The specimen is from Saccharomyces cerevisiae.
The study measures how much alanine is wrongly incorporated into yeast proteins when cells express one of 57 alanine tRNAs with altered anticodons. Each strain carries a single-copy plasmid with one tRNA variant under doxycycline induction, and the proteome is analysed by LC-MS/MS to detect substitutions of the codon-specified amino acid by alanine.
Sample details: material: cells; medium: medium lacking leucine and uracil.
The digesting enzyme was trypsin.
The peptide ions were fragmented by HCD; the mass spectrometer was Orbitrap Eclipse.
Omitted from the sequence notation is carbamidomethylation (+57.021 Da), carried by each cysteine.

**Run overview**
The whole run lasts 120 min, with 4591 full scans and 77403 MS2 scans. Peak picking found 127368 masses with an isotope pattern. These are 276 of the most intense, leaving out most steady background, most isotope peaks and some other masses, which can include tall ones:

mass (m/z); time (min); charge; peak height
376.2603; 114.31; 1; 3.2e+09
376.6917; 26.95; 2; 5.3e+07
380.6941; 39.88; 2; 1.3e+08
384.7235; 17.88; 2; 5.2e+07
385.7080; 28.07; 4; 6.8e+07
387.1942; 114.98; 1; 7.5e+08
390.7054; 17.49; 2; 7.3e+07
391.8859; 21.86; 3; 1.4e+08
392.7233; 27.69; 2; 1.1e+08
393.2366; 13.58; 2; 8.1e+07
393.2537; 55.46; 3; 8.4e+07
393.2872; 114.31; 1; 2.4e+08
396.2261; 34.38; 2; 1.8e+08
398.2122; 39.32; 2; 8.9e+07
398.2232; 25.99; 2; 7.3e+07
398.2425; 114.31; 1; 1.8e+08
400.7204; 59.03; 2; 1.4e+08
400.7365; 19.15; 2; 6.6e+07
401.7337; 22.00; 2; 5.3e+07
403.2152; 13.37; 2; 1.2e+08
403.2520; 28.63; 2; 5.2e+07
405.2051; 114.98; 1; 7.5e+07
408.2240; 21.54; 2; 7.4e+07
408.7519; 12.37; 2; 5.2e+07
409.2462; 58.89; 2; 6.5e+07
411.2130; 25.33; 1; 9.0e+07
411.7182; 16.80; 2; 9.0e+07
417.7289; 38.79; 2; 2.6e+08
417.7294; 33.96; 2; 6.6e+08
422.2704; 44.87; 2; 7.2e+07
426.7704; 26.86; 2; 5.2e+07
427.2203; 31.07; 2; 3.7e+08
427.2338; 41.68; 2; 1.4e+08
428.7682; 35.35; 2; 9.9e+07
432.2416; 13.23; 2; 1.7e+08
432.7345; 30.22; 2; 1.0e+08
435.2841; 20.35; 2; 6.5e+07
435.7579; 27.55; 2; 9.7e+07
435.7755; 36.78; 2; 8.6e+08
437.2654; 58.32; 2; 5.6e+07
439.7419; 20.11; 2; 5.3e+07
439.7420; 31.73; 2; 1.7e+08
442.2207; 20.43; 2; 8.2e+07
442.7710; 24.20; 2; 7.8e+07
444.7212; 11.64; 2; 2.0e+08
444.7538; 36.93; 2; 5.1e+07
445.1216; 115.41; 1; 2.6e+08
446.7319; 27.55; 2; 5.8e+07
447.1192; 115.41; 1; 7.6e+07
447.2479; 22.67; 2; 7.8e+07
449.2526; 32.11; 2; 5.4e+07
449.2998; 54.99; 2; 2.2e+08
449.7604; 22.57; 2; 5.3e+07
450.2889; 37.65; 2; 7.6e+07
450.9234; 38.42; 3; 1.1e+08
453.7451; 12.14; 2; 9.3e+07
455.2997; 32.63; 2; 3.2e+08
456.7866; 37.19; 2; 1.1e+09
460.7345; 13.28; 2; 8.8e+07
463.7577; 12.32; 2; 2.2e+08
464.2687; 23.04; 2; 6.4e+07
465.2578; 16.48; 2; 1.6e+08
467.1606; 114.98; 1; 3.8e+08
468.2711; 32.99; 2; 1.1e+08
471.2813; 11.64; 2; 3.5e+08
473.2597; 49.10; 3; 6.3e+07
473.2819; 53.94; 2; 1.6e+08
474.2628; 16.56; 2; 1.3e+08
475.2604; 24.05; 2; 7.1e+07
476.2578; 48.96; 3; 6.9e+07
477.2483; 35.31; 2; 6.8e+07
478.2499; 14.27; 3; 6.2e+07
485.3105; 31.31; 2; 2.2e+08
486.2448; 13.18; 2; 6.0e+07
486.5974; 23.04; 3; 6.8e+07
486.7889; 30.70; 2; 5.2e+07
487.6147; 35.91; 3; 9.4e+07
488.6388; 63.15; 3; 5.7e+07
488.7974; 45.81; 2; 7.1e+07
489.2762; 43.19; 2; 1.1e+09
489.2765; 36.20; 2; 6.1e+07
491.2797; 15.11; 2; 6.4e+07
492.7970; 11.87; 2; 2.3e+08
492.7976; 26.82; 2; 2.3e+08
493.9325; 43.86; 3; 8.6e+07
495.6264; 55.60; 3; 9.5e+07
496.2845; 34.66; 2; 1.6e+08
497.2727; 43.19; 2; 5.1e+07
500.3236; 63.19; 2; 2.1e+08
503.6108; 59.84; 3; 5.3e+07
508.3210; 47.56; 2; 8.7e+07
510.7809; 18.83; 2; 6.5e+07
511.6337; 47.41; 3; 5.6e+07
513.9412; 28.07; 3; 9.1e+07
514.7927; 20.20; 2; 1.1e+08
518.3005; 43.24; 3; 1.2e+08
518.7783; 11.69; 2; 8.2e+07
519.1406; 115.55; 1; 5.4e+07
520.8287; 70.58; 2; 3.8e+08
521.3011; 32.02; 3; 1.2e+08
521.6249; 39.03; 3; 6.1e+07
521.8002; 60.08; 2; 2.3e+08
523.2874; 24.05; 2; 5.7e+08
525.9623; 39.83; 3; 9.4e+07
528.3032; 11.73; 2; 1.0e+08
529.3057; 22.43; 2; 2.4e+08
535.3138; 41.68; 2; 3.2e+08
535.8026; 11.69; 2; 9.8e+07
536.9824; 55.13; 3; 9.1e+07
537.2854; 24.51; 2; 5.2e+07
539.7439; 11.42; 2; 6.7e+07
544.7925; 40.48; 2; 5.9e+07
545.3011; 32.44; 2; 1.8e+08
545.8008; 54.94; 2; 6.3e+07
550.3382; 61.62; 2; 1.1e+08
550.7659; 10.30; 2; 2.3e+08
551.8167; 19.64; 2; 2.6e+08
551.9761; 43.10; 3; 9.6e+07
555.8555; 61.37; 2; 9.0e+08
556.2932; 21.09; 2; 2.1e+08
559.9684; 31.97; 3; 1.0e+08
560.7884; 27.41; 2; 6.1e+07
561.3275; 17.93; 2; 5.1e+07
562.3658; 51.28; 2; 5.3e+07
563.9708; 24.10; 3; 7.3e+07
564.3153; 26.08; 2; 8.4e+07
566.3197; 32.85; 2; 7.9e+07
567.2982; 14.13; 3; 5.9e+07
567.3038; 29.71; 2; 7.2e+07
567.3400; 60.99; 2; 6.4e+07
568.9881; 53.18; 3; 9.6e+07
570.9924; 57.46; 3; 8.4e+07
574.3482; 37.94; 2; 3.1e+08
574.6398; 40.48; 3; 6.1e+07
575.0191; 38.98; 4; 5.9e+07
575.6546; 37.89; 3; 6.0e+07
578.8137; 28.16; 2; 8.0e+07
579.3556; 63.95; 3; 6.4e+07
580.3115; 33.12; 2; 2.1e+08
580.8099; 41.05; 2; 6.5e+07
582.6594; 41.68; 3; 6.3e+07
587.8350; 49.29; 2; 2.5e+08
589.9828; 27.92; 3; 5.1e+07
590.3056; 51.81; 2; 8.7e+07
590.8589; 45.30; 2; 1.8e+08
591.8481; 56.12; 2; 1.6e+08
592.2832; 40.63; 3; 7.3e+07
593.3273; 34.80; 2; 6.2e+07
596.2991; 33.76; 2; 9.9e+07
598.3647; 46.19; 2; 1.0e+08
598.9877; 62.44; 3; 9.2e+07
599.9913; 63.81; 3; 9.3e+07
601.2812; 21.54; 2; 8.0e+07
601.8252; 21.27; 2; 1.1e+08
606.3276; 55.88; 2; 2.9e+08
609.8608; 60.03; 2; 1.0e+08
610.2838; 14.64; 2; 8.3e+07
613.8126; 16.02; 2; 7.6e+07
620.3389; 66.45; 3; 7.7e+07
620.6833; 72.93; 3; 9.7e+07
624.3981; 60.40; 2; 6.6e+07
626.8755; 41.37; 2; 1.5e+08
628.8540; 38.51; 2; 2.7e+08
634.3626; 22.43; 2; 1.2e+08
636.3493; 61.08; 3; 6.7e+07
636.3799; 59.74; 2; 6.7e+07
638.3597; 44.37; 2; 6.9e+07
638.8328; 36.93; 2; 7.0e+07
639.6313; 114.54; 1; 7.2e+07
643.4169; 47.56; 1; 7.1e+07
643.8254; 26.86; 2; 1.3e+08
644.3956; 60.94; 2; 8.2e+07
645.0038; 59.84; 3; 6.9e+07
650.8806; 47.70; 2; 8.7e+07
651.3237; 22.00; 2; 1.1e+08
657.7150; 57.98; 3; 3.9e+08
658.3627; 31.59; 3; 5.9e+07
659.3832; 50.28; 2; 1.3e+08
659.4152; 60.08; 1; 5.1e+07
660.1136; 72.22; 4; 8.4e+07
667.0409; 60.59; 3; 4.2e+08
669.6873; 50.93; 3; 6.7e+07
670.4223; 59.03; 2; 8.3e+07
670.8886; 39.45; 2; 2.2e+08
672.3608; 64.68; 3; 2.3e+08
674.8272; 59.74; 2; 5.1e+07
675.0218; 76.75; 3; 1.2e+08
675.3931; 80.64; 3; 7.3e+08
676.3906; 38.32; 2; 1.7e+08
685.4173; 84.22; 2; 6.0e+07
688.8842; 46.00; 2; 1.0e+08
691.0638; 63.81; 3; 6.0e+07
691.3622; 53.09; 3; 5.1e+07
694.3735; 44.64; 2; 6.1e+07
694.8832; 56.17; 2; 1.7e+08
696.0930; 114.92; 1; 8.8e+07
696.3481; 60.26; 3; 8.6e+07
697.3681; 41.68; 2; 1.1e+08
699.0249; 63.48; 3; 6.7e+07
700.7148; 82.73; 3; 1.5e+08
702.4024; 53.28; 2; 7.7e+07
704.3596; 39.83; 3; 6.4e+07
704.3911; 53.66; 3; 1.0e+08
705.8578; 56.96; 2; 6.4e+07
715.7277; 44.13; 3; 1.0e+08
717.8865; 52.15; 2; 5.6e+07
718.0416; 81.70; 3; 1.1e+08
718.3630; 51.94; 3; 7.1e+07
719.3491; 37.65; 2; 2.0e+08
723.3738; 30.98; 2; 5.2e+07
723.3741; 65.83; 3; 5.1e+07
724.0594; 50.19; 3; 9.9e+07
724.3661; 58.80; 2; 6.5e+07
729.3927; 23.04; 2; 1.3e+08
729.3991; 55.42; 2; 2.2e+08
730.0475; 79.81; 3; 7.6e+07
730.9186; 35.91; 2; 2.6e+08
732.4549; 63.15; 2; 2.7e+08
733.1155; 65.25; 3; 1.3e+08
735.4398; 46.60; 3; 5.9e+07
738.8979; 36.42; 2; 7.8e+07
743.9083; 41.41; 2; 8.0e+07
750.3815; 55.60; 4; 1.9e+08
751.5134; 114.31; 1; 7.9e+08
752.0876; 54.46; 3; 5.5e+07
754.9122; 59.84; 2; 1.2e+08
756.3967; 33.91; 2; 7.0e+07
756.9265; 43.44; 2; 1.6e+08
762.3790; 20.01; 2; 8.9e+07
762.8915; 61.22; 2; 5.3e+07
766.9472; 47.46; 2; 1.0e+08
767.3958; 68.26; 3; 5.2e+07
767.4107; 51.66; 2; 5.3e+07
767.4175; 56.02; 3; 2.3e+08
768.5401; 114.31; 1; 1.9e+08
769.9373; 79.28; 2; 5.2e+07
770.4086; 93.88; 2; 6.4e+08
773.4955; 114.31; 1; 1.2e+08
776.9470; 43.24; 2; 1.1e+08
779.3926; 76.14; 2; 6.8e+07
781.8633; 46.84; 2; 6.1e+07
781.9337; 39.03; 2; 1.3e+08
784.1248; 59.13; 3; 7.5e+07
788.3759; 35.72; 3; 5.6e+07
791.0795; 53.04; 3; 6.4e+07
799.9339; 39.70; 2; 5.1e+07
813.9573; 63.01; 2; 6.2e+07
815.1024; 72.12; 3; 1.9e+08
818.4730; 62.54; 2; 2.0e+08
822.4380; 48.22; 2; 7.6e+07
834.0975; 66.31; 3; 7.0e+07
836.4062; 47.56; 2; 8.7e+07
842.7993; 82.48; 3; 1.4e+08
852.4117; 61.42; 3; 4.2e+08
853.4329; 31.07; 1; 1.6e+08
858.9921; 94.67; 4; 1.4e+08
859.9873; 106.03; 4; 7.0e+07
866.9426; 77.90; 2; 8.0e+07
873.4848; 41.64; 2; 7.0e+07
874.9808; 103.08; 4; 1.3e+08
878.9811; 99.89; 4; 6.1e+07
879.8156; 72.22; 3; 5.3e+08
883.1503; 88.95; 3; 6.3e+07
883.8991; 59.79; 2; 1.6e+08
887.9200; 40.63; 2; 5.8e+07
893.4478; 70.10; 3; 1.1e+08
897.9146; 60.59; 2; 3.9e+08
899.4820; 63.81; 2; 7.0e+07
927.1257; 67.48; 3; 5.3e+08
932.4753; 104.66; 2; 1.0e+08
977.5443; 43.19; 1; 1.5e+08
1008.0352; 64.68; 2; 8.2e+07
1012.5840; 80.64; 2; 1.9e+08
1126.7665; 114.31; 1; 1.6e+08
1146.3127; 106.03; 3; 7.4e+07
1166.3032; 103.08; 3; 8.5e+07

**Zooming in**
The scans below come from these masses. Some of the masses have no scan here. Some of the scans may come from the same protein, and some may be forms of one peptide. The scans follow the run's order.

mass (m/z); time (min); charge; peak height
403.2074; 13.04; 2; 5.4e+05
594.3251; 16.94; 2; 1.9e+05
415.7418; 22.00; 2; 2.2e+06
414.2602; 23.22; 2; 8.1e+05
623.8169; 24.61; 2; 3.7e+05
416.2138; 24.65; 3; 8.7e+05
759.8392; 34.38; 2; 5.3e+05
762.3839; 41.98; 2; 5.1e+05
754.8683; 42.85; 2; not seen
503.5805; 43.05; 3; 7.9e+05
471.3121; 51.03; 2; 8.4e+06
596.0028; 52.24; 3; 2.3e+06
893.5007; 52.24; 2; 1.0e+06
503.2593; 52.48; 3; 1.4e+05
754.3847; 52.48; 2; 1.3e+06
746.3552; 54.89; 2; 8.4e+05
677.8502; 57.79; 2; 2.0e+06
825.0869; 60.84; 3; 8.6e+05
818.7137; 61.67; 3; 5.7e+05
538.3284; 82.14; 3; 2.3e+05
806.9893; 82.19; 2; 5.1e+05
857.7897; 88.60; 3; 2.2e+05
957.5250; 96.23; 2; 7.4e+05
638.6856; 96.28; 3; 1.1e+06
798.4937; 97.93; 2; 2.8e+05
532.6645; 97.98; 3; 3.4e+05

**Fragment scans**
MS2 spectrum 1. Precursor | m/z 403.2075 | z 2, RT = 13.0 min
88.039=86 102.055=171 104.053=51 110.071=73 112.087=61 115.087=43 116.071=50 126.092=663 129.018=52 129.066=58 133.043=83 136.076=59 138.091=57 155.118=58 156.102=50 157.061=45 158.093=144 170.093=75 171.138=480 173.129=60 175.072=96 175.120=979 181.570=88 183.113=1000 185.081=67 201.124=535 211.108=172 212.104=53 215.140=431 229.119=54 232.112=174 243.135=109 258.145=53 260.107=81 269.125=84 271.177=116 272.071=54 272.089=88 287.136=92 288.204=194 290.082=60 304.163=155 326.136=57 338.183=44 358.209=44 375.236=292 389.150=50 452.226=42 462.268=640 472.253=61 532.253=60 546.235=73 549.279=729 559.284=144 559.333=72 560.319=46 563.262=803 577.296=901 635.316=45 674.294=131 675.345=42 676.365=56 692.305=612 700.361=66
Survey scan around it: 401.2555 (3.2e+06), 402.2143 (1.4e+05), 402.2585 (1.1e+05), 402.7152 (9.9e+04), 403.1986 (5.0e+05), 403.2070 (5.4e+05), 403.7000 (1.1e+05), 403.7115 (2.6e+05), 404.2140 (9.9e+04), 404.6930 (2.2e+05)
Peptide candidates:
- EVDSSIR (0.99)
From: U3 small nucleolar RNA-associated protein 10 (UTP10, P42945)
Peak annotations: imm(D) (88.039), a1+ (102.055), imm(R-NH3) (112.087), y1-NH3+ (158.093), y1+ (175.120), a2+ (201.124), b2-H2O+ (211.108), b2+ (229.119), y2-NH3+ (271.177), y2+ (288.204), b3-H2O+ (326.136), y3-NH3+ (358.209), y3+ (375.236), y4+ (462.268), y5-H2O+ (559.284), y5+ (577.296), y6+ (676.365)

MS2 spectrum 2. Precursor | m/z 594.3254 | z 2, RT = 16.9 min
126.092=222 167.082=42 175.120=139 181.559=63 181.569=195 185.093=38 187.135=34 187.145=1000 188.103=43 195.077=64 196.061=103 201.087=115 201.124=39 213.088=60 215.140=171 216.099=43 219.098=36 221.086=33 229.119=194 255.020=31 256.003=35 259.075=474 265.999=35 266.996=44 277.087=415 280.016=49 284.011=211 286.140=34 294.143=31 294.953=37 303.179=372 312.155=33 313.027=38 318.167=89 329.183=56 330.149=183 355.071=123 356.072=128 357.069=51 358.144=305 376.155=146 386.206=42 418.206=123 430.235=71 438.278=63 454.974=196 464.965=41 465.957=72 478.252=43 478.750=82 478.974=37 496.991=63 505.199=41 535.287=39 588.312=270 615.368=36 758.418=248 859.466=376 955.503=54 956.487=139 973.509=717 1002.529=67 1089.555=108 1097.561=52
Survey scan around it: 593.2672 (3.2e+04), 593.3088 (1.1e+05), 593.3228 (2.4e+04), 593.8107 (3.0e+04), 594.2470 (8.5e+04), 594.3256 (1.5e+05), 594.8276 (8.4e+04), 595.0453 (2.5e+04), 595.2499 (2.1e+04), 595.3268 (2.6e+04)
Peptide candidates: none found

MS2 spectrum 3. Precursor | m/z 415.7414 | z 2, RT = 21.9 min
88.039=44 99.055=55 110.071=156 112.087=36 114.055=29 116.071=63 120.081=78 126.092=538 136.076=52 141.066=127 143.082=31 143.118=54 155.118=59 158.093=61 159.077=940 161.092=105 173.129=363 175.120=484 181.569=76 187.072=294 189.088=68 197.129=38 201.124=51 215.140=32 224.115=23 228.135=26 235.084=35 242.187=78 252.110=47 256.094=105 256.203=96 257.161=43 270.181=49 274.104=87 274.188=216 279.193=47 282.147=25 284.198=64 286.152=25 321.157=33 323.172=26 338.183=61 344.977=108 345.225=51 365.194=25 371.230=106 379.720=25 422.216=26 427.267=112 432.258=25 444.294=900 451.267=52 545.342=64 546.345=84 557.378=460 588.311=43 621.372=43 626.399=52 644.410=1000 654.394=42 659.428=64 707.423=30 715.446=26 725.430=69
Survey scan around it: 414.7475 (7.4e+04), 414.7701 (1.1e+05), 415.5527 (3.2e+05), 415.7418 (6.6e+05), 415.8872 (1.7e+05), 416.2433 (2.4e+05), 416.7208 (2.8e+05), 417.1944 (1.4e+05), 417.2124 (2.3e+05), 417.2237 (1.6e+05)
Peptide candidates:
- DASIK[Acetyl]VR (0.95)
From: U3 small nucleolar RNA-associated protein 10 (UTP10, P42945)
Peak annotations: a1+ (88.039), imm(R-NH3) (112.087), imm(K(ac)-NH3) (126.092), imm(K(ac)) (143.118), y1-NH3+ (158.093), a2+ (159.077), internal SI-CO (173.129), y1+ (175.120), b2+ (187.072), internal SI (201.124), internal K[Acetyl]V-CO (242.187), b3-H2O+ (256.094), internal IK[Acetyl]-CO (256.203), y2-NH3+ (257.161), internal K[Acetyl]V (270.181), b3+ (274.104), y2+ (274.188), y4++ (279.193), internal IK[Acetyl] (284.198), internal SIK[Acetyl] (371.230), y3-NH3+ (427.267), y3+ (444.294), y4+ (557.378), y5-H2O+ (626.399), y5+ (644.410), y6+ (715.446)

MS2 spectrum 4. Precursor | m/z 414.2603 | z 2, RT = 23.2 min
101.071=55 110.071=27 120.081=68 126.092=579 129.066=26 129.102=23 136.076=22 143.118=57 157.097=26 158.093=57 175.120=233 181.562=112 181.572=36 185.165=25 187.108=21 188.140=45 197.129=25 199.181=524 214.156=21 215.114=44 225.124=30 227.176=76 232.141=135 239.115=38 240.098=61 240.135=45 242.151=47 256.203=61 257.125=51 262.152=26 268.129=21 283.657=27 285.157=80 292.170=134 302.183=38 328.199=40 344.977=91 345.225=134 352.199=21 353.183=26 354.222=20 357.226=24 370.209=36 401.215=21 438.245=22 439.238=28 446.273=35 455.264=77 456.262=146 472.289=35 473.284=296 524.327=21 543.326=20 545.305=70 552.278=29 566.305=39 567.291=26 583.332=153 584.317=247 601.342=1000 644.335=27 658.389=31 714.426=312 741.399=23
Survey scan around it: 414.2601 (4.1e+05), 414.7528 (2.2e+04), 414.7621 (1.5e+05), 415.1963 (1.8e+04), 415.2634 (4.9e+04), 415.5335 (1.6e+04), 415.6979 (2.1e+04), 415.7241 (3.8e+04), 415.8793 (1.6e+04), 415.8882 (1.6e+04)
Peptide candidates:
- IIQQLGR (0.99)
From: High-affinity methionine permease (MUP1, P50276)
Peak annotations: imm(Q) (101.071), y1-NH3+ (158.093), y1+ (175.120), a2+ (199.181), internal IQ-CO (214.156), y2-NH3+ (215.114), b2+ (227.176), y2+ (232.141), internal IQ (242.151), internal QQ (257.125), y3-NH3+ (328.199), y3+ (345.225), internal IQQ (370.209), y4-NH3+ (456.262), y4+ (473.284), y5-NH3+ (584.317), y5+ (601.342), y6+ (714.426)

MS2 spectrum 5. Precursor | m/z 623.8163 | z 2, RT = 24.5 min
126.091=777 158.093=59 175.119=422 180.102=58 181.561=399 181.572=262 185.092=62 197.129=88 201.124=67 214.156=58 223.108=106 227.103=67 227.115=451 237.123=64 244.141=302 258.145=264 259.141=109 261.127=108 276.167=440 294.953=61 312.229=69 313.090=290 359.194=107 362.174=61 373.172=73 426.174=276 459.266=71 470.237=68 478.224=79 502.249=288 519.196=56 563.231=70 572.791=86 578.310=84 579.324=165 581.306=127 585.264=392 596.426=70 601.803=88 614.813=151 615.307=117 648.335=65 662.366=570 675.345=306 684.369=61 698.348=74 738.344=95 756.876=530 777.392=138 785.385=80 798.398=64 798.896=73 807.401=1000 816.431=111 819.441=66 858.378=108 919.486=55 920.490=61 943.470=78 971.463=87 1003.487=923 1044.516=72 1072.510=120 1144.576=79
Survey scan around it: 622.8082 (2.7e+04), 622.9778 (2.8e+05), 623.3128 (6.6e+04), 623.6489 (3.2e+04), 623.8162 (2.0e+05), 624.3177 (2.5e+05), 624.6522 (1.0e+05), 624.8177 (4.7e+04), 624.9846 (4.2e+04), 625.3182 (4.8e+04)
Peptide candidates:
- SRPEDLCITR (0.99)
From: Acetylornithine aminotransferase, mitochondrial (ARG8, P18544)
Peak annotations: y1-NH3+ (158.093), y1+ (175.119), internal PE (227.103), b2-NH3+ (227.115), b2+ (244.141), y2-NH3+ (259.141), y2+ (276.167), b4+ (470.237), y8++ (502.249), b5+ (585.264), prec-H2O++ (614.813), prec-NH3++ (615.307), y5+ (662.366), b6+ (698.348), y6+ (777.392), b7+ (858.378), a8+ (943.470), b8+ (971.463), y8+ (1003.487), a9+ (1044.516), b9+ (1072.510)

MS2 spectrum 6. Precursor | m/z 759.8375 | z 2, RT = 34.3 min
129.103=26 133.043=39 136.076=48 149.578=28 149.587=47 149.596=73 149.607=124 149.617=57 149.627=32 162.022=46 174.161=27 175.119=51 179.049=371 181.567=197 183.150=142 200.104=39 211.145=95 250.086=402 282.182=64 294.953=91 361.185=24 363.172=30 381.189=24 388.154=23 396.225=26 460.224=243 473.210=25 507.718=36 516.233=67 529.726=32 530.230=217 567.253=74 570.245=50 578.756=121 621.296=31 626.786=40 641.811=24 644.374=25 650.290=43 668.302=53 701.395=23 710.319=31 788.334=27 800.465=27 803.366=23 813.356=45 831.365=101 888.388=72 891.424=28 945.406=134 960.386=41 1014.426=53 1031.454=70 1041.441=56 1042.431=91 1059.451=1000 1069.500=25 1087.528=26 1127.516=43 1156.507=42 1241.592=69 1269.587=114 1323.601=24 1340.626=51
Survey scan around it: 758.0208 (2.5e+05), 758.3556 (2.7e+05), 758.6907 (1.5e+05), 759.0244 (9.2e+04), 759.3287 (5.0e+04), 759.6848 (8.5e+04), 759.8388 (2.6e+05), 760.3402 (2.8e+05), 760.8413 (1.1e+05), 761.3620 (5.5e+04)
Peptide candidates:
- VGDHGTTYGGNPLAC (0.99)
From: Acetylornithine aminotransferase, mitochondrial (ARG8, P18544)
Peak annotations: a2+ (129.103), imm(C(cam)) (133.043), imm(Y) (136.076), y1+ (179.049), internal PL-CO (183.150), internal PL (211.145), y2+ (250.086), internal PLA (282.182), y3+ (363.172), internal NPLA (396.225), y4+ (460.224), b10++ (473.210), b11++ (530.230), b6+ (567.253), b12-NH3++ (570.245), b12++ (578.756), b13-NH3++ (626.786), b7-H2O+ (650.290), b7+ (668.302), a8+ (803.366), b8-H2O+ (813.356), b8+ (831.365), b9+ (888.388), b10+ (945.406), a11+ (1031.454), b11-H2O+ (1041.441), b11-NH3+ (1042.431), b11+ (1059.451), b12+ (1156.507), a13+ (1241.592), b13+ (1269.587), b14-NH3+ (1323.601), b14+ (1340.626)

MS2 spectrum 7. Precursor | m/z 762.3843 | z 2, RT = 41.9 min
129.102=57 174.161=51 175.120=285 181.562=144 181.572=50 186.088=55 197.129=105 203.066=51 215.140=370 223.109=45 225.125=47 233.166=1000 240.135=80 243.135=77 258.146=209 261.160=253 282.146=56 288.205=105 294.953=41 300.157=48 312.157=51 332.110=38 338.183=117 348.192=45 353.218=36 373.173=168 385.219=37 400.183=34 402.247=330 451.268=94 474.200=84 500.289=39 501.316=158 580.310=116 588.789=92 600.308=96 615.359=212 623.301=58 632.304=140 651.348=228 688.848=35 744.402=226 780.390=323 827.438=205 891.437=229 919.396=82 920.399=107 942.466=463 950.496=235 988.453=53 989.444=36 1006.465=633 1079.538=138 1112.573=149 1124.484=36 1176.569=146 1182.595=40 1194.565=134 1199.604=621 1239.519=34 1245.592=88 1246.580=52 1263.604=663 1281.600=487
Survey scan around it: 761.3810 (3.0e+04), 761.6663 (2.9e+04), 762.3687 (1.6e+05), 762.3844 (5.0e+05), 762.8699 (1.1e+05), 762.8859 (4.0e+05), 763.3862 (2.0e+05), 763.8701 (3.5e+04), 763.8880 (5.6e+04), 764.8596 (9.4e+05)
Peptide candidates:
- FISK[Acetyl]DM[Oxidation]ENVNLR (0.99)
From: U3 small nucleolar RNA-associated protein 10 (UTP10, P42945)
Peak annotations: y1+ (175.120), a2+ (233.166), internal SK[Acetyl]-H2O (240.135), internal SK[Acetyl] (258.146), b2+ (261.160), y2+ (288.205), b3+ (348.192), internal SK[Acetyl]D (373.173), y3-NH3+ (385.219), y3+ (402.247), b4-H2O+ (500.289), y4+ (501.316), y9++ (588.789), y10-CH4SO++ (600.308), y5+ (615.359), y10-H2O++ (623.301), y10++ (632.304), y11++ (688.848), y6+ (744.402), y7-CH4SO+ (827.438), y7+ (891.437), y8-CH4SO+ (942.466), y8-H2O+ (988.453), y8-NH3+ (989.444), y8+ (1006.465), y9-CH4SO+ (1112.573), y9+ (1176.569), y10-CH4SO+ (1199.604), y10-H2O+ (1245.592), y10-NH3+ (1246.580), y10+ (1263.604)

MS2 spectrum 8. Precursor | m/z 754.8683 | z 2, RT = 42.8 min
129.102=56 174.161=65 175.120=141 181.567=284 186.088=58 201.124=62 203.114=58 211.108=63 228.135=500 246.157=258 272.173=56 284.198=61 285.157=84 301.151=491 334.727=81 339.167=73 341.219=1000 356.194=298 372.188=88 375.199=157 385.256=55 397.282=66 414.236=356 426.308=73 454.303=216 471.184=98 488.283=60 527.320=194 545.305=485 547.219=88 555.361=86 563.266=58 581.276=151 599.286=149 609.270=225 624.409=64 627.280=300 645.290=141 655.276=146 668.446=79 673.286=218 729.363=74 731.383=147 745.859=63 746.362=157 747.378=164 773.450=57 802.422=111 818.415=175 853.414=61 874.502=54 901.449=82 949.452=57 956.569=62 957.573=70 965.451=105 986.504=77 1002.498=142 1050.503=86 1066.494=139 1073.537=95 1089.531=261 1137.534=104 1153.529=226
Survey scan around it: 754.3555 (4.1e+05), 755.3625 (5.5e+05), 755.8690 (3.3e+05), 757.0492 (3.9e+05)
Peptide candidates:
- QDDEFTTK[Acetyl]VVER (0.90)
From: U3 small nucleolar RNA-associated protein 10 (UTP10, P42945)
Peak annotations: y1+ (175.120), prec-H2O++ (745.859), prec-NH3++ (746.362), y6+ (773.450), y7+ (874.502)

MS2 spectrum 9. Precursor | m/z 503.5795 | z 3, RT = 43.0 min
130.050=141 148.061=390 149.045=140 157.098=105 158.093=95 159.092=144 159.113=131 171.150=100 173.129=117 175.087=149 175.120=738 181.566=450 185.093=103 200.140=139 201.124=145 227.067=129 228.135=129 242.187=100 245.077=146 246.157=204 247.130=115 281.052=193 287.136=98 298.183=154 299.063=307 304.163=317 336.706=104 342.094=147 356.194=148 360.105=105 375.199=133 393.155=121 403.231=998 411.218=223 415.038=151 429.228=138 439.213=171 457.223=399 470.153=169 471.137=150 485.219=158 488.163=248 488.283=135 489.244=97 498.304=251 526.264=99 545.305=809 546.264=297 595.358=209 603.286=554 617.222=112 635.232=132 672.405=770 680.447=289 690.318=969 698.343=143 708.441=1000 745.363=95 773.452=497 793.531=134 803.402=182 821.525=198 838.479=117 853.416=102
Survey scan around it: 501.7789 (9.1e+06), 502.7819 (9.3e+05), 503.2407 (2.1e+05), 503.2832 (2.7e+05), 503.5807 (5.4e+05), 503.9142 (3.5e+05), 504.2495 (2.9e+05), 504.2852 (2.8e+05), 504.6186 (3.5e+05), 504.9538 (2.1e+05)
Peptide candidates:
- QDDEFTTK[Acetyl]VVER (0.99)
From: U3 small nucleolar RNA-associated protein 10 (UTP10, P42945)
Peak annotations: y1-NH3+ (158.093), y1+ (175.120), b2-NH3+ (227.067), y2-NH3+ (287.136), y2+ (304.163), y5++ (336.706), b3-NH3+ (342.094), internal DDE (360.105), y3+ (403.231), b4-H2O+ (470.153), b4-NH3+ (471.137), b4+ (488.163), b10++ (603.286), b5-H2O+ (617.222), b5+ (635.232), y5+ (672.405), y6+ (773.452)

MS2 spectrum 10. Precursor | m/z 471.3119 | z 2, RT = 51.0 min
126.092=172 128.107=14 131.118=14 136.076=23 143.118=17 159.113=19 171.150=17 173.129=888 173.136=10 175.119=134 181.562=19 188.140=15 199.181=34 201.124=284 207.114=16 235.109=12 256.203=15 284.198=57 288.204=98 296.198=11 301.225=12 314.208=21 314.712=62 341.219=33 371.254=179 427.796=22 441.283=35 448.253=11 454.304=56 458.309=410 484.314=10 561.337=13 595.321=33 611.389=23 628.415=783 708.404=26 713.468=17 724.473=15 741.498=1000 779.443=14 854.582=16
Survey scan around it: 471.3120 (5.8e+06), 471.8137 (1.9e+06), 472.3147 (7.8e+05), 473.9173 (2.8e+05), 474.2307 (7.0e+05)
Peptide candidates:
- SLLK[Acetyl]K[Acetyl]IR (0.55)
- SLLK[Acetyl]K[Acetyl]LR (0.35)
The sequence fits with Ile and with Leu.
From: U3 small nucleolar RNA-associated protein 10 (UTP10, P42945) (or a close relative)
Peak annotations for the first candidate: imm(K(ac)-NH3) (126.092), imm(K(ac)) (143.118), a2+ (173.129), y1+ (175.119), b2+ (201.124), internal LK[Acetyl]-CO (256.203), internal LK[Acetyl] (284.198), y2+ (288.204), b3-H2O+ (296.198), b3+ (314.208), y4++ (314.712), internal K[Acetyl]K[Acetyl] (341.219), y5++ (371.254), y6++ (427.796), y3-NH3+ (441.283), internal LK[Acetyl]K[Acetyl] (454.304), y3+ (458.309), b4+ (484.314), y4-NH3+ (611.389), y4+ (628.415), y5-NH3+ (724.473), y5+ (741.498), y6+ (854.582)

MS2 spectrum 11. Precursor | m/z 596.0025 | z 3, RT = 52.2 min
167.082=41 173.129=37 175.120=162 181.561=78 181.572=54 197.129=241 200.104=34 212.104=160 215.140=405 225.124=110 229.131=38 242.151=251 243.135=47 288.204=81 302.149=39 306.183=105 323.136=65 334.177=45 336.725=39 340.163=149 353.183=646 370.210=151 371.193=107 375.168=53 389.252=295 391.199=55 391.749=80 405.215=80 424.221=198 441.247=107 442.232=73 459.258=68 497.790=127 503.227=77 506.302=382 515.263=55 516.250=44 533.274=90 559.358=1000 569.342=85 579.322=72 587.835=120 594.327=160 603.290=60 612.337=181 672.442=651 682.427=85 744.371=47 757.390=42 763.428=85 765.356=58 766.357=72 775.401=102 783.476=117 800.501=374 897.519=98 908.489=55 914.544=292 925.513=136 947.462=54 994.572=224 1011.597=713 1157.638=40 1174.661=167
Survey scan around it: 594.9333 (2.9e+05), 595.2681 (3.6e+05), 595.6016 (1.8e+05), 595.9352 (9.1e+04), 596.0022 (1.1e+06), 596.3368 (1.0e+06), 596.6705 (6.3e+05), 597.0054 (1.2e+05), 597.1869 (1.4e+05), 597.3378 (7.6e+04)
Peptide candidates:
- EIQAK[Acetyl]YPNQIK[Acetyl]TIR (0.90)
From: Acetylornithine aminotransferase, mitochondrial (ARG8, P18544)
Peak annotations: y1+ (175.120), internal QA (200.104), internal PN (212.104), a2+ (215.140), b2-H2O+ (225.124), internal IQ (242.151), b2+ (243.135), y2+ (288.204), internal K[Acetyl]Y-CO (306.183), internal K[Acetyl]Y (334.177), y5++ (336.725), internal PNQ (340.163), b3-H2O+ (353.183), internal QAK[Acetyl] (370.210), b3+ (371.193), internal YPN (375.168), y3+ (389.252), y6-H2O++ (391.749), internal AK[Acetyl]Y (405.215), b4-H2O+ (424.221), b4+ (442.232), y8-NH3++ (497.790), internal YPNQ (503.227), y8++ (506.302), internal QAK[Acetyl]Y (533.274), y4+ (559.358), y9-NH3++ (579.322), y9++ (587.835), b5-H2O+ (594.327), b5+ (612.337), y5+ (672.442), b6-H2O+ (757.390), y12-H2O++ (763.428), b6+ (775.401), y6-NH3+ (783.476), y6+ (800.501), y7-NH3+ (897.519), y7+ (914.544), y8-NH3+ (994.572), y8+ (1011.597), y9-NH3+ (1157.638), y9+ (1174.661)

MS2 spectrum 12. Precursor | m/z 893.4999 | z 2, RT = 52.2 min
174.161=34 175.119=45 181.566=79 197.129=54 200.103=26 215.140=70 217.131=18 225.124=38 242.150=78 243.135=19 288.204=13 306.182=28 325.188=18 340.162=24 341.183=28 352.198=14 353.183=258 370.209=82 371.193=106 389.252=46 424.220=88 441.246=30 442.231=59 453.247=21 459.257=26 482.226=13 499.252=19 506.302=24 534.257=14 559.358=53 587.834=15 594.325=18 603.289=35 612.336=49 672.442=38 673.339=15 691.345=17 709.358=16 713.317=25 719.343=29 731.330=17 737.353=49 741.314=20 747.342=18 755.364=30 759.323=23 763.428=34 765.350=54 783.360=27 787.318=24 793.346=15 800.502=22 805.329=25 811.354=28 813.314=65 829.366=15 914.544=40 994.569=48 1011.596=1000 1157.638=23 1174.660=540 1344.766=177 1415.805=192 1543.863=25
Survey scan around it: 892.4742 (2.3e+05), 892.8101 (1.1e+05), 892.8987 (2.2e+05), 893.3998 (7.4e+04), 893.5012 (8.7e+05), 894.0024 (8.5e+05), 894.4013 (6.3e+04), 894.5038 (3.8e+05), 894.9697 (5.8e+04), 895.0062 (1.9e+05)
Same neutral mass as scan 11, in a different charge state and at about the same time. The peaks in common include that scan's y4+, y5+, y6+, y7+, y8+, y8++, y9+ and y9++.
Peptide candidates:
- EIQAK[Acetyl]YPNQIK[Acetyl]TIR (0.90)
From: Acetylornithine aminotransferase, mitochondrial (ARG8, P18544)
Peak annotations: y1+ (175.119), internal QA (200.103), a2+ (215.140), b2-H2O+ (225.124), internal IQ (242.150), b2+ (243.135), y2+ (288.204), internal PNQ (340.162), b3-H2O+ (353.183), internal QAK[Acetyl] (370.209), b3+ (371.193), y3+ (389.252), b4-H2O+ (424.220), b4+ (442.231), internal PNQI (453.247), y8++ (506.302), y4+ (559.358), y9++ (587.834), b5-H2O+ (594.325), b5+ (612.336), y5+ (672.442), y12-H2O++ (763.428), y6+ (800.502), y7+ (914.544), y8-NH3+ (994.569), y8+ (1011.596), y9-NH3+ (1157.638), y9+ (1174.660), y10+ (1344.766), y11+ (1415.805), y12+ (1543.863)

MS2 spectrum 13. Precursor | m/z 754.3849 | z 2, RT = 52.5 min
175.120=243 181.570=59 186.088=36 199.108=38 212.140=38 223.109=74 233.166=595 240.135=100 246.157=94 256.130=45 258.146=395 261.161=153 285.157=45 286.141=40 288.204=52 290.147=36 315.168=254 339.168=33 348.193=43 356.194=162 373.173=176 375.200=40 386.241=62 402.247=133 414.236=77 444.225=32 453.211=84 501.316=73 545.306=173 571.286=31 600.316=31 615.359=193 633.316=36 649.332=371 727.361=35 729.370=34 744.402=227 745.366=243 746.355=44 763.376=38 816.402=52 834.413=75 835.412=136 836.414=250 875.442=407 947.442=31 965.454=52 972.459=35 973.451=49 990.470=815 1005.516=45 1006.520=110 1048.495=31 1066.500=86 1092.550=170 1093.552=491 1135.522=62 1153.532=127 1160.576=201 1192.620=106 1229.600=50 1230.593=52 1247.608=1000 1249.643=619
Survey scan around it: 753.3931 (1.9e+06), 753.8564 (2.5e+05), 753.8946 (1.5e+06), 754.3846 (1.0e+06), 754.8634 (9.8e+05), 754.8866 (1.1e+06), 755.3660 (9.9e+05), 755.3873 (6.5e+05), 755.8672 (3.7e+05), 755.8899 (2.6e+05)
Compared with scan 7, this peptide measures about 16.00 Da lighter. The peaks in common include scan 7's b2+, b3+, y1+, y2+, y3+, y4+, y5+ and y6+. Shifted by that mass: that scan's y7+ to 875.442, y8+ to 990.470, y9+ to 1160.576, y10+ to 1247.608.
Peptide candidates:
- FISK[Acetyl]DMENVNLR (0.99)
From: U3 small nucleolar RNA-associated protein 10 (UTP10, P42945)
Peak annotations: y1+ (175.120), a2+ (233.166), internal SK[Acetyl]-H2O (240.135), internal SK[Acetyl] (258.146), b2+ (261.161), internal K[Acetyl]D (286.141), y2+ (288.204), b3+ (348.193), internal SK[Acetyl]D (373.173), y3+ (402.247), y4+ (501.316), y5+ (615.359), y6+ (744.402), b6-H2O+ (746.355), y7+ (875.442), y8-H2O+ (972.459), y8-NH3+ (973.451), y8+ (990.470), y9+ (1160.576), y10-H2O+ (1229.600), y10-NH3+ (1230.593), y10+ (1247.608)

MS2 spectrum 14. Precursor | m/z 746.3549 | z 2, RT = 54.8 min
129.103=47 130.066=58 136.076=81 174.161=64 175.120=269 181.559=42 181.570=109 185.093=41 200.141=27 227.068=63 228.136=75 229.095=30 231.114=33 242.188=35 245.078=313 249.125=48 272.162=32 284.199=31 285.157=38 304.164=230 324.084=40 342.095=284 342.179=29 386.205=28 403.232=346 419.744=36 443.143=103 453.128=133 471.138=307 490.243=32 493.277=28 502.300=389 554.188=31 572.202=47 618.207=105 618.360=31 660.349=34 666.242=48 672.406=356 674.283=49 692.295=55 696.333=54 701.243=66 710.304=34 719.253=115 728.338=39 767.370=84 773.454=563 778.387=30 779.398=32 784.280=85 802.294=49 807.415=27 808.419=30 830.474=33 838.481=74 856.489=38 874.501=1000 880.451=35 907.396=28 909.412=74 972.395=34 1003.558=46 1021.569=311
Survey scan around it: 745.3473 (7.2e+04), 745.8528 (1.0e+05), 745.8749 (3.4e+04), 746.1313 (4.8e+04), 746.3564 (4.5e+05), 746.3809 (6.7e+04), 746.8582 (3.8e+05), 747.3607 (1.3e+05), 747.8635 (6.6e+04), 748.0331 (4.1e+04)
Compared with scan 9, this peptide measures about 17.02 Da lighter. The peaks in common include that scan's y1+, y2+, y3+, y5+ and y6+. Moved by the same mass: scan 9's b4+ to 471.138, b5+ to 618.207.
Peptide candidates:
- [Gln->pyro-Glu]-QDDEFTTK[Acetyl]VVER (0.99)
From: U3 small nucleolar RNA-associated protein 10 (UTP10, P42945)
Peak annotations: y1+ (175.120), b2+ (227.068), internal FT-H2O (231.114), internal DE (245.078), internal FT (249.125), internal TK[Acetyl] (272.162), y2+ (304.164), b3-H2O+ (324.084), b3+ (342.095), y3-NH3+ (386.205), y3+ (403.232), a4+ (443.143), b4-H2O+ (453.128), b4+ (471.138), y4+ (502.300), b5+ (618.207), y5+ (672.406), b6-H2O+ (701.243), b6+ (719.253), y6+ (773.454), b7-H2O+ (802.294), y7-H2O+ (856.489), y7+ (874.501), b8-H2O+ (972.395), y8-H2O+ (1003.558), y8+ (1021.569)

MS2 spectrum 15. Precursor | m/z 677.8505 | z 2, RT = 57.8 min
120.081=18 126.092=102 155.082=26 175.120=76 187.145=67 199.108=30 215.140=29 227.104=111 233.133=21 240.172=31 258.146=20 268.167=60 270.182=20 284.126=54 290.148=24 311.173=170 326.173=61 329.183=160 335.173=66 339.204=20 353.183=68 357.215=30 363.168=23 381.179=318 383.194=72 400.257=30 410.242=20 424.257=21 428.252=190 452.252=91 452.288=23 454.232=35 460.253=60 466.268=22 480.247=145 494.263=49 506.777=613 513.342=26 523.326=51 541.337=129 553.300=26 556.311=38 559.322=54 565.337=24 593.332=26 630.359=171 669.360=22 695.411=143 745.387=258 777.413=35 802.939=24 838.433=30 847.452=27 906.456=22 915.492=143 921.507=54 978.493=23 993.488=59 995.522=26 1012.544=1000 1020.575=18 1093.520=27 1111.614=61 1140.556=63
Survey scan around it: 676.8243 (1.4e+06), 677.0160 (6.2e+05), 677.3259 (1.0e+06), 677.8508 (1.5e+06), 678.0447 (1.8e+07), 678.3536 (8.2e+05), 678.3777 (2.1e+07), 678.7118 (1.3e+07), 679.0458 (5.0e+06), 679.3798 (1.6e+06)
Peptide candidates:
- TLFSESSISLDR (0.90)
From: U3 small nucleolar RNA-associated protein 10 (UTP10, P42945)
Peak annotations: imm(F) (120.081), y1+ (175.120), a2+ (187.145), b2+ (215.140), y2+ (290.148), y7+ (777.413), y8+ (906.456), y9+ (993.488), y10+ (1140.556)

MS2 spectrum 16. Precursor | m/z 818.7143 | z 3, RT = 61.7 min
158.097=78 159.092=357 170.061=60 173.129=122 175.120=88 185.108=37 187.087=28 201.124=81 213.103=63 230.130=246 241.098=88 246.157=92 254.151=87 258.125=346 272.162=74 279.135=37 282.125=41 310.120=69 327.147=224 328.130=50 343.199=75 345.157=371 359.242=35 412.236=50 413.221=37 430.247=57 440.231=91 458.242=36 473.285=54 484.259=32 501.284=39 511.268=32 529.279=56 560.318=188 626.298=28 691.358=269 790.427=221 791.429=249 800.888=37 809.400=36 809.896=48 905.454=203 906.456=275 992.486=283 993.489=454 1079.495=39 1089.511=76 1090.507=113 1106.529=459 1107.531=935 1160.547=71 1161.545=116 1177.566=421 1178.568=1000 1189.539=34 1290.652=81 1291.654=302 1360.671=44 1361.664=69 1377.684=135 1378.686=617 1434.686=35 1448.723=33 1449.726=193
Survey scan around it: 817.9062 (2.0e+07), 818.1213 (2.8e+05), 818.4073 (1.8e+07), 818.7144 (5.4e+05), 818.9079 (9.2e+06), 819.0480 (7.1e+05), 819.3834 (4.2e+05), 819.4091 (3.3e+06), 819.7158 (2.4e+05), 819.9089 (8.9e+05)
Peptide candidates: unidentified

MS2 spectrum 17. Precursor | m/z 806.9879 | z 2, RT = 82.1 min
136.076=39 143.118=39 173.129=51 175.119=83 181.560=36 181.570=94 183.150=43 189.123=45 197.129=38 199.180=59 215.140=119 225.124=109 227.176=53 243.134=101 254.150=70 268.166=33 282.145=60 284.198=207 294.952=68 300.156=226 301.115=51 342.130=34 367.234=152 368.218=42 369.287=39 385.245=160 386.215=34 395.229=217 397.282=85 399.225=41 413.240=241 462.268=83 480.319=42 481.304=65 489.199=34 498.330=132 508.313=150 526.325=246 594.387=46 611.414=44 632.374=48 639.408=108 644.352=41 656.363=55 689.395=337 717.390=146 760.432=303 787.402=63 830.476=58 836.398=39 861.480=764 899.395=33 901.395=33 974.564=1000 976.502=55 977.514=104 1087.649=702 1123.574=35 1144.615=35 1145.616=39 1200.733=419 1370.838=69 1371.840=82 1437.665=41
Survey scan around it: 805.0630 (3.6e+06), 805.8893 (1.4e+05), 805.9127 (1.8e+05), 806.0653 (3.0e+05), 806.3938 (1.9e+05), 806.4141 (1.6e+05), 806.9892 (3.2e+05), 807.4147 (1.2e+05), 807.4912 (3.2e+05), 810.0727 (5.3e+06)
Peptide candidates:
- ELGLLIITAGK[Acetyl]STVR (0.99)
From: Acetylornithine aminotransferase, mitochondrial (ARG8, P18544)
Peak annotations: imm(K(ac)) (143.118), y1+ (175.119), internal LL-CO (199.180), a2+ (215.140), b2-H2O+ (225.124), internal LL (227.176), b2+ (243.134), b3-H2O+ (282.145), internal LGL (284.198), b3+ (300.156), a4+ (385.245), b4-H2O+ (395.229), internal LGLL (397.282), b4+ (413.240), y4+ (462.268), a5+ (498.330), b5-H2O+ (508.313), b5+ (526.325), a6+ (611.414), y5+ (632.374), b6+ (639.408), y6+ (689.395), y7+ (760.432), y8+ (861.480), y9+ (974.564), y10+ (1087.649), y11+ (1200.733), y13+ (1370.838), y13+ iso1 (1371.840)

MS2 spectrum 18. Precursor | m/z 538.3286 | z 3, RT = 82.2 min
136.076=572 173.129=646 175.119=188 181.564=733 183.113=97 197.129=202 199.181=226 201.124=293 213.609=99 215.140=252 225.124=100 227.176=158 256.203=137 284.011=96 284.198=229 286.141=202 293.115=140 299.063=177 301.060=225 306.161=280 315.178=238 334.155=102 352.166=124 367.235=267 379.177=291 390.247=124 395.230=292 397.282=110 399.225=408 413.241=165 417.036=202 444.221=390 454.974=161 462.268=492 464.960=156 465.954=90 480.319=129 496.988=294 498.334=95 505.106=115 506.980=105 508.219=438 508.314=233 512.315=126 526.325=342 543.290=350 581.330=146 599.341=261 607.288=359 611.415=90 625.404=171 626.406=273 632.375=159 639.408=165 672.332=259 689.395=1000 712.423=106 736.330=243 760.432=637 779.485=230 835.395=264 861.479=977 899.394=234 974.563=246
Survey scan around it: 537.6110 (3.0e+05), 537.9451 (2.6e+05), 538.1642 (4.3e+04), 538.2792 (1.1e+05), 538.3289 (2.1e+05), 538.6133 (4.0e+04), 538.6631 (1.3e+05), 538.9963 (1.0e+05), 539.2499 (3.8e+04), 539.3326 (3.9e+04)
Same neutral mass as scan 17, at another charge and at about the same time. Shared peaks include that scan's b6+, y1+, y4+, y5+, y6+, y7+, y8+ and y9+.
Peptide candidates:
- ELGLLIITAGK[Acetyl]STVR (0.99)
From: Acetylornithine aminotransferase, mitochondrial (ARG8, P18544)
Peak annotations: y1+ (175.119), a2+ (215.140), b2-H2O+ (225.124), internal LGL (284.198), b4-H2O+ (395.230), internal LGLL (397.282), b4+ (413.241), y4+ (462.268), b5-H2O+ (508.314), b5+ (526.325), a6+ (611.415), y5+ (632.375), b6+ (639.408), y6+ (689.395), y7+ (760.432), y8+ (861.479), y9+ (974.563)

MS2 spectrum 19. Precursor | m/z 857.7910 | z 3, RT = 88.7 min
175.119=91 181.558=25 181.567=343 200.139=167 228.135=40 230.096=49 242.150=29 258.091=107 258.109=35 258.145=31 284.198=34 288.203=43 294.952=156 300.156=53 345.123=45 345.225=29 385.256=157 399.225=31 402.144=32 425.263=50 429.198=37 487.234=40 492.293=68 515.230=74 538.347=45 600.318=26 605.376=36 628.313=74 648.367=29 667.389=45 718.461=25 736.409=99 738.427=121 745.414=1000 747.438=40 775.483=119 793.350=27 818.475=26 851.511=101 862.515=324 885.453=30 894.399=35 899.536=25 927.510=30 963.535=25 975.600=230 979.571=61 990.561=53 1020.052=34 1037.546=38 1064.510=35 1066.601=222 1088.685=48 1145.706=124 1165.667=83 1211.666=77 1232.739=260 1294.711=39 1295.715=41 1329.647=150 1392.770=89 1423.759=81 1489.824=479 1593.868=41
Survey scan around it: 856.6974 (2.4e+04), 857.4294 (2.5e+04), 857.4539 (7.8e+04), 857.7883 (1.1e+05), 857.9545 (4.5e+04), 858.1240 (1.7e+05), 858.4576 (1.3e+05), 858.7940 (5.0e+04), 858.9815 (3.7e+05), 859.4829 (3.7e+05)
Peptide candidates:
- SSTSK[Acetyl]NAFLK[Acetyl]EEVSQLAELHLR (0.90)
From: U3 small nucleolar RNA-associated protein 10 (UTP10, P42945)
Peak annotations: y1+ (175.119), b3-H2O+ (258.109), y2+ (288.203), y3+ (425.263), y4+ (538.347), y5+ (667.389), y6+ (738.427), y7+ (851.511), y15++ (927.510), y8+ (979.571), y17++ (1020.052), y9+ (1066.601), y10+ (1165.667), y11+ (1294.711), y11+ iso1 (1295.715), y12+ (1423.759), y13+ (1593.868)

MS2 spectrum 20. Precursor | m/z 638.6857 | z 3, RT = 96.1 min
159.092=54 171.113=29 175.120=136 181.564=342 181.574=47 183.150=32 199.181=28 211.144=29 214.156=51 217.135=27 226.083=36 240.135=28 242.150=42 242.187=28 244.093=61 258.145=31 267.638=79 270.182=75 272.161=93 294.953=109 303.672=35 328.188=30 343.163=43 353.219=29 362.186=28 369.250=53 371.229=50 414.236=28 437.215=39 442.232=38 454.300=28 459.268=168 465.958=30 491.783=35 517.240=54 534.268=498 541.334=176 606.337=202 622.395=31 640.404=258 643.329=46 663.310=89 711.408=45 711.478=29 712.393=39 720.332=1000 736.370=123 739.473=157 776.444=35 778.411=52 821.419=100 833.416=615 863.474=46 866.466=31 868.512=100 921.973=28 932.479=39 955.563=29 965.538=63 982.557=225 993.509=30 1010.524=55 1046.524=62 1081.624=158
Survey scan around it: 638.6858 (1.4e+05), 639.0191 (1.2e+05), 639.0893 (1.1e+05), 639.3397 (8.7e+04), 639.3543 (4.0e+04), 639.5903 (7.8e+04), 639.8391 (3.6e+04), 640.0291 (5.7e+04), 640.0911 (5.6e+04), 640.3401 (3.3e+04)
Peptide candidates:
- TGLVK[Acetyl]VVENVLGEPFDR (0.99)
From: U3 small nucleolar RNA-associated protein 10 (UTP10, P42945)
Peak annotations: internal GL (171.113), y1+ (175.120), internal EN-H2O (226.083), internal VK[Acetyl]-CO (242.187), internal EN (244.093), y4++ (267.638), internal VK[Acetyl] (270.182), b3+ (272.161), internal VVE (328.188), internal VEN (343.163), b4-H2O+ (353.219), internal VK[Acetyl]V (369.250), b4+ (371.229), y3+ (437.215), internal VVEN (442.232), b9++ (491.783), y4-NH3+ (517.240), y4+ (534.268), b5+ (541.334), b6-H2O+ (622.395), b6+ (640.404), y5+ (663.310), a7+ (711.478), y6+ (720.332), b7+ (739.473), y7+ (833.416), b8+ (868.512), y8+ (932.479), b9-NH3+ (965.538), b9+ (982.557), y9+ (1046.524), b10+ (1081.624)

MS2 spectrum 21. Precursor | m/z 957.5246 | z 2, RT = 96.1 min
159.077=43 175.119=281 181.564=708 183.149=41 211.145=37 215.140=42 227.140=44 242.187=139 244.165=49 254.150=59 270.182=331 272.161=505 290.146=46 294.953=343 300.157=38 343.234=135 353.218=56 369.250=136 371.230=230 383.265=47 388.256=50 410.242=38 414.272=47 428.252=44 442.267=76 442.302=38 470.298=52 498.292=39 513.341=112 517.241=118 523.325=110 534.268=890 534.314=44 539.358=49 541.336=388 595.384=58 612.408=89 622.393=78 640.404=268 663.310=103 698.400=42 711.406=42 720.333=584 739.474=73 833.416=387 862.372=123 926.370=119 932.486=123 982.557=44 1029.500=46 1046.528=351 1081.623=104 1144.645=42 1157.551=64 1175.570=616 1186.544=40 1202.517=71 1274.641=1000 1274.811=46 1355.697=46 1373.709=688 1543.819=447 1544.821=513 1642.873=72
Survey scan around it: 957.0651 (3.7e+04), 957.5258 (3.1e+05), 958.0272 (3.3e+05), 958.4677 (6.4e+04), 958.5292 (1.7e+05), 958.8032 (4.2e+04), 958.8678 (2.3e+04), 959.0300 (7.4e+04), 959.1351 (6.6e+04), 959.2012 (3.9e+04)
Same neutral mass as scan 20, at another charge and at about the same time. The peaks in common include that scan's b10+, y1+, y4+, y5+, y6+, y7+, y8+ and y9+.
Peptide candidates:
- TGLVK[Acetyl]VVENVLGEPFDR (0.99)
From: U3 small nucleolar RNA-associated protein 10 (UTP10, P42945)
Peak annotations: b2+ (159.077), y1+ (175.119), internal VK[Acetyl]-CO (242.187), a3+ (244.165), b3-H2O+ (254.150), internal VK[Acetyl] (270.182), b3+ (272.161), y2+ (290.146), internal LGE (300.157), a4+ (343.234), b4-H2O+ (353.218), internal VK[Acetyl]V (369.250), b4+ (371.230), internal LVK[Acetyl] (383.265), internal K[Acetyl]VVE (498.292), a5+ (513.341), y4-NH3+ (517.241), b5-H2O+ (523.325), y4+ (534.268), b5+ (541.336), a6+ (612.408), b6-H2O+ (622.393), b6+ (640.404), y5+ (663.310), y6+ (720.333), b7+ (739.474), y7+ (833.416), y8+ (932.486), b9+ (982.557), y9-NH3+ (1029.500), y9+ (1046.528), b10+ (1081.623), y10-H2O+ (1157.551), y10+ (1175.570), y11+ (1274.641), y12-H2O+ (1355.697), y12+ (1373.709), y13+ (1543.819), y13+ iso1 (1544.821), y14+ (1642.873)

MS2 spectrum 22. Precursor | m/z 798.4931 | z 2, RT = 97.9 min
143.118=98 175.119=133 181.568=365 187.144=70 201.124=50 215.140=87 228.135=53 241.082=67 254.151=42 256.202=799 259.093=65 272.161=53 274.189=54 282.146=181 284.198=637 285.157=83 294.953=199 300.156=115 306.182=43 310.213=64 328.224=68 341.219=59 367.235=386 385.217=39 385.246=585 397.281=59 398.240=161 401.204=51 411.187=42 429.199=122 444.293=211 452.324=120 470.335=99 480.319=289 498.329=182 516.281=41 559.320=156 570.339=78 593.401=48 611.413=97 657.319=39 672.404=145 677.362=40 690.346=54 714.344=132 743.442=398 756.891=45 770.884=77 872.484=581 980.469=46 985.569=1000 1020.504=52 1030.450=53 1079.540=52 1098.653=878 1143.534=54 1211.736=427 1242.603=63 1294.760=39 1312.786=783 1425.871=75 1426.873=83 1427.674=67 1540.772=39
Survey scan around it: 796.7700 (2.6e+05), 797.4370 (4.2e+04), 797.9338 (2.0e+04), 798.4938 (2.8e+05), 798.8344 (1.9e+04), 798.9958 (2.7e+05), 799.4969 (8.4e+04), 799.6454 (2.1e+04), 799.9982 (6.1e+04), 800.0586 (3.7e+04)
Peptide candidates:
- K[Acetyl]LTIILEALDK[Acetyl]VR (0.90)
From: U3 small nucleolar RNA-associated protein 10 (UTP10, P42945)
Peak annotations: a1+ (143.118), y1+ (175.119), internal LT-CO (187.144), internal LT (215.140), a2+ (256.202), y2+ (274.189), b2+ (284.198), internal ALD (300.156), internal LTI-H2O (310.213), internal LTI (328.224), b3-H2O+ (367.235), b3+ (385.246), internal EALD (429.199), y3+ (444.293), a4+ (470.335), b4-H2O+ (480.319), b4+ (498.329), y4+ (559.320), b5-H2O+ (593.401), b5+ (611.413), y5+ (672.404), y6+ (743.442), y7+ (872.484), y8+ (985.569), y9+ (1098.653), y10+ (1211.736), y11+ (1312.786), y12+ (1425.871), y12+ iso1 (1426.873)

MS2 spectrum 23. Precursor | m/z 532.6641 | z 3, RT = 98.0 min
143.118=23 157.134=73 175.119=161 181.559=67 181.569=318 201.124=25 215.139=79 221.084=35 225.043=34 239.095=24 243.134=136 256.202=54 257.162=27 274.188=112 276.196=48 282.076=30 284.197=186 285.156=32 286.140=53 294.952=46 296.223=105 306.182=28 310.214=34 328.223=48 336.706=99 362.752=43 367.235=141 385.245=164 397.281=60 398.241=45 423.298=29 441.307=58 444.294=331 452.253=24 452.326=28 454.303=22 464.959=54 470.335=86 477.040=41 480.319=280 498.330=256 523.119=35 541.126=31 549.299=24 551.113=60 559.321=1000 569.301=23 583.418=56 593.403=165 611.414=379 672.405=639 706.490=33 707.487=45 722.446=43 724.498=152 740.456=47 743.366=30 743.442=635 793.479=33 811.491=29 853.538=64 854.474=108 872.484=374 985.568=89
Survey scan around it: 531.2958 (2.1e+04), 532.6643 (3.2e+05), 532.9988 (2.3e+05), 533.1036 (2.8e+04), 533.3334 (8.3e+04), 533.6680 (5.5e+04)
Same neutral mass as scan 22, at another charge and at about the same time. Recurring here: that scan's y1+, y2+, y3+, y4+, y5+, y6+, y7+ and y8+.
Peptide candidates:
- K[Acetyl]LTIILEALDK[Acetyl]VR (0.90)
From: U3 small nucleolar RNA-associated protein 10 (UTP10, P42945)
Peak annotations: a1+ (143.118), y1+ (175.119), internal LT (215.139), internal LE (243.134), a2+ (256.202), y2-NH3+ (257.162), y2+ (274.188), b2+ (284.197), internal DK[Acetyl] (286.140), internal LTI-H2O (310.214), internal LTI (328.223), y5++ (336.706), b6++ (362.752), b3-H2O+ (367.235), b3+ (385.245), internal LTII (441.307), y3+ (444.294), a4+ (470.335), b4-H2O+ (480.319), b4+ (498.330), y4+ (559.321), a5+ (583.418), b5-H2O+ (593.403), b5+ (611.414), y5+ (672.405), b6-H2O+ (706.490), b6+ (724.498), y6+ (743.442), b7+ (853.538), y7-H2O+ (854.474), y7+ (872.484), y8+ (985.568)

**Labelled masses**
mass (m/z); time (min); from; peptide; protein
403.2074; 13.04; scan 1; EVDSSIR; UTP10
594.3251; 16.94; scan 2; unlabelled; -
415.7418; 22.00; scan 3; DASIK[Acetyl]VR; UTP10
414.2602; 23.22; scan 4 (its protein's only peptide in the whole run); IIQQLGR; MUP1 (rests on one peptide)
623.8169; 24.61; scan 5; SRPEDLCITR; ARG8
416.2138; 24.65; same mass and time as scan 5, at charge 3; SRPEDLCITR; ARG8
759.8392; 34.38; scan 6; VGDHGTTYGGNPLAC; ARG8
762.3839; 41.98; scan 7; FISK[Acetyl]DM[Oxidation]ENVNLR; UTP10
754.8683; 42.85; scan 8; QDDEFTTK[Acetyl]VVER; UTP10
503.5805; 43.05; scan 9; QDDEFTTK[Acetyl]VVER; UTP10
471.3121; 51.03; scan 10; SLLK[Acetyl]K[Acetyl]IR (I or L uncertain); UTP10 (or a close relative)
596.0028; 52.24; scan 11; EIQAK[Acetyl]YPNQIK[Acetyl]TIR; ARG8
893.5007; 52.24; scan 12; EIQAK[Acetyl]YPNQIK[Acetyl]TIR; ARG8
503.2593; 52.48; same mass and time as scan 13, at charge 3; FISK[Acetyl]DMENVNLR; UTP10
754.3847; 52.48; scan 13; FISK[Acetyl]DMENVNLR; UTP10
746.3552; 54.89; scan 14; [Gln->pyro-Glu]-QDDEFTTK[Acetyl]VVER; UTP10
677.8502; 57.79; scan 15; TLFSESSISLDR; UTP10
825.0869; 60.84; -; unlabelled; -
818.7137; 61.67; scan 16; unlabelled; -
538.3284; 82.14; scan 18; ELGLLIITAGK[Acetyl]STVR; ARG8
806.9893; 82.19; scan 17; ELGLLIITAGK[Acetyl]STVR; ARG8
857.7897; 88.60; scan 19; SSTSK[Acetyl]NAFLK[Acetyl]EEVSQLAELHLR; UTP10
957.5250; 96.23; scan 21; TGLVK[Acetyl]VVENVLGEPFDR; UTP10
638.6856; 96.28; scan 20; TGLVK[Acetyl]VVENVLGEPFDR; UTP10
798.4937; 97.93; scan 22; K[Acetyl]LTIILEALDK[Acetyl]VR; UTP10
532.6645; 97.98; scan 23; K[Acetyl]LTIILEALDK[Acetyl]VR; UTP10

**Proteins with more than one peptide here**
- Scans 1, 3, 7, 8, 9, 10, 13, 14, 15, 19, 20, 21, 22 and 23: 9 peptides of U3 small nucleolar RNA-associated protein 10 (UTP10, P42945). These scans cover residues 72-83, 368-374, 573-579, 828-862, 974-985, 1431-1437, 1608-1619 and 1750-1766 of its 1769 residues. 1 of the peptides could also come from a close relative.
- Scans 5, 6, 11, 12, 17 and 18: 4 peptides of Acetylornithine aminotransferase, mitochondrial (ARG8, P18544). These scans cover residues 29-38, 299-313, 345-358 and 381-395 of its 423 residues.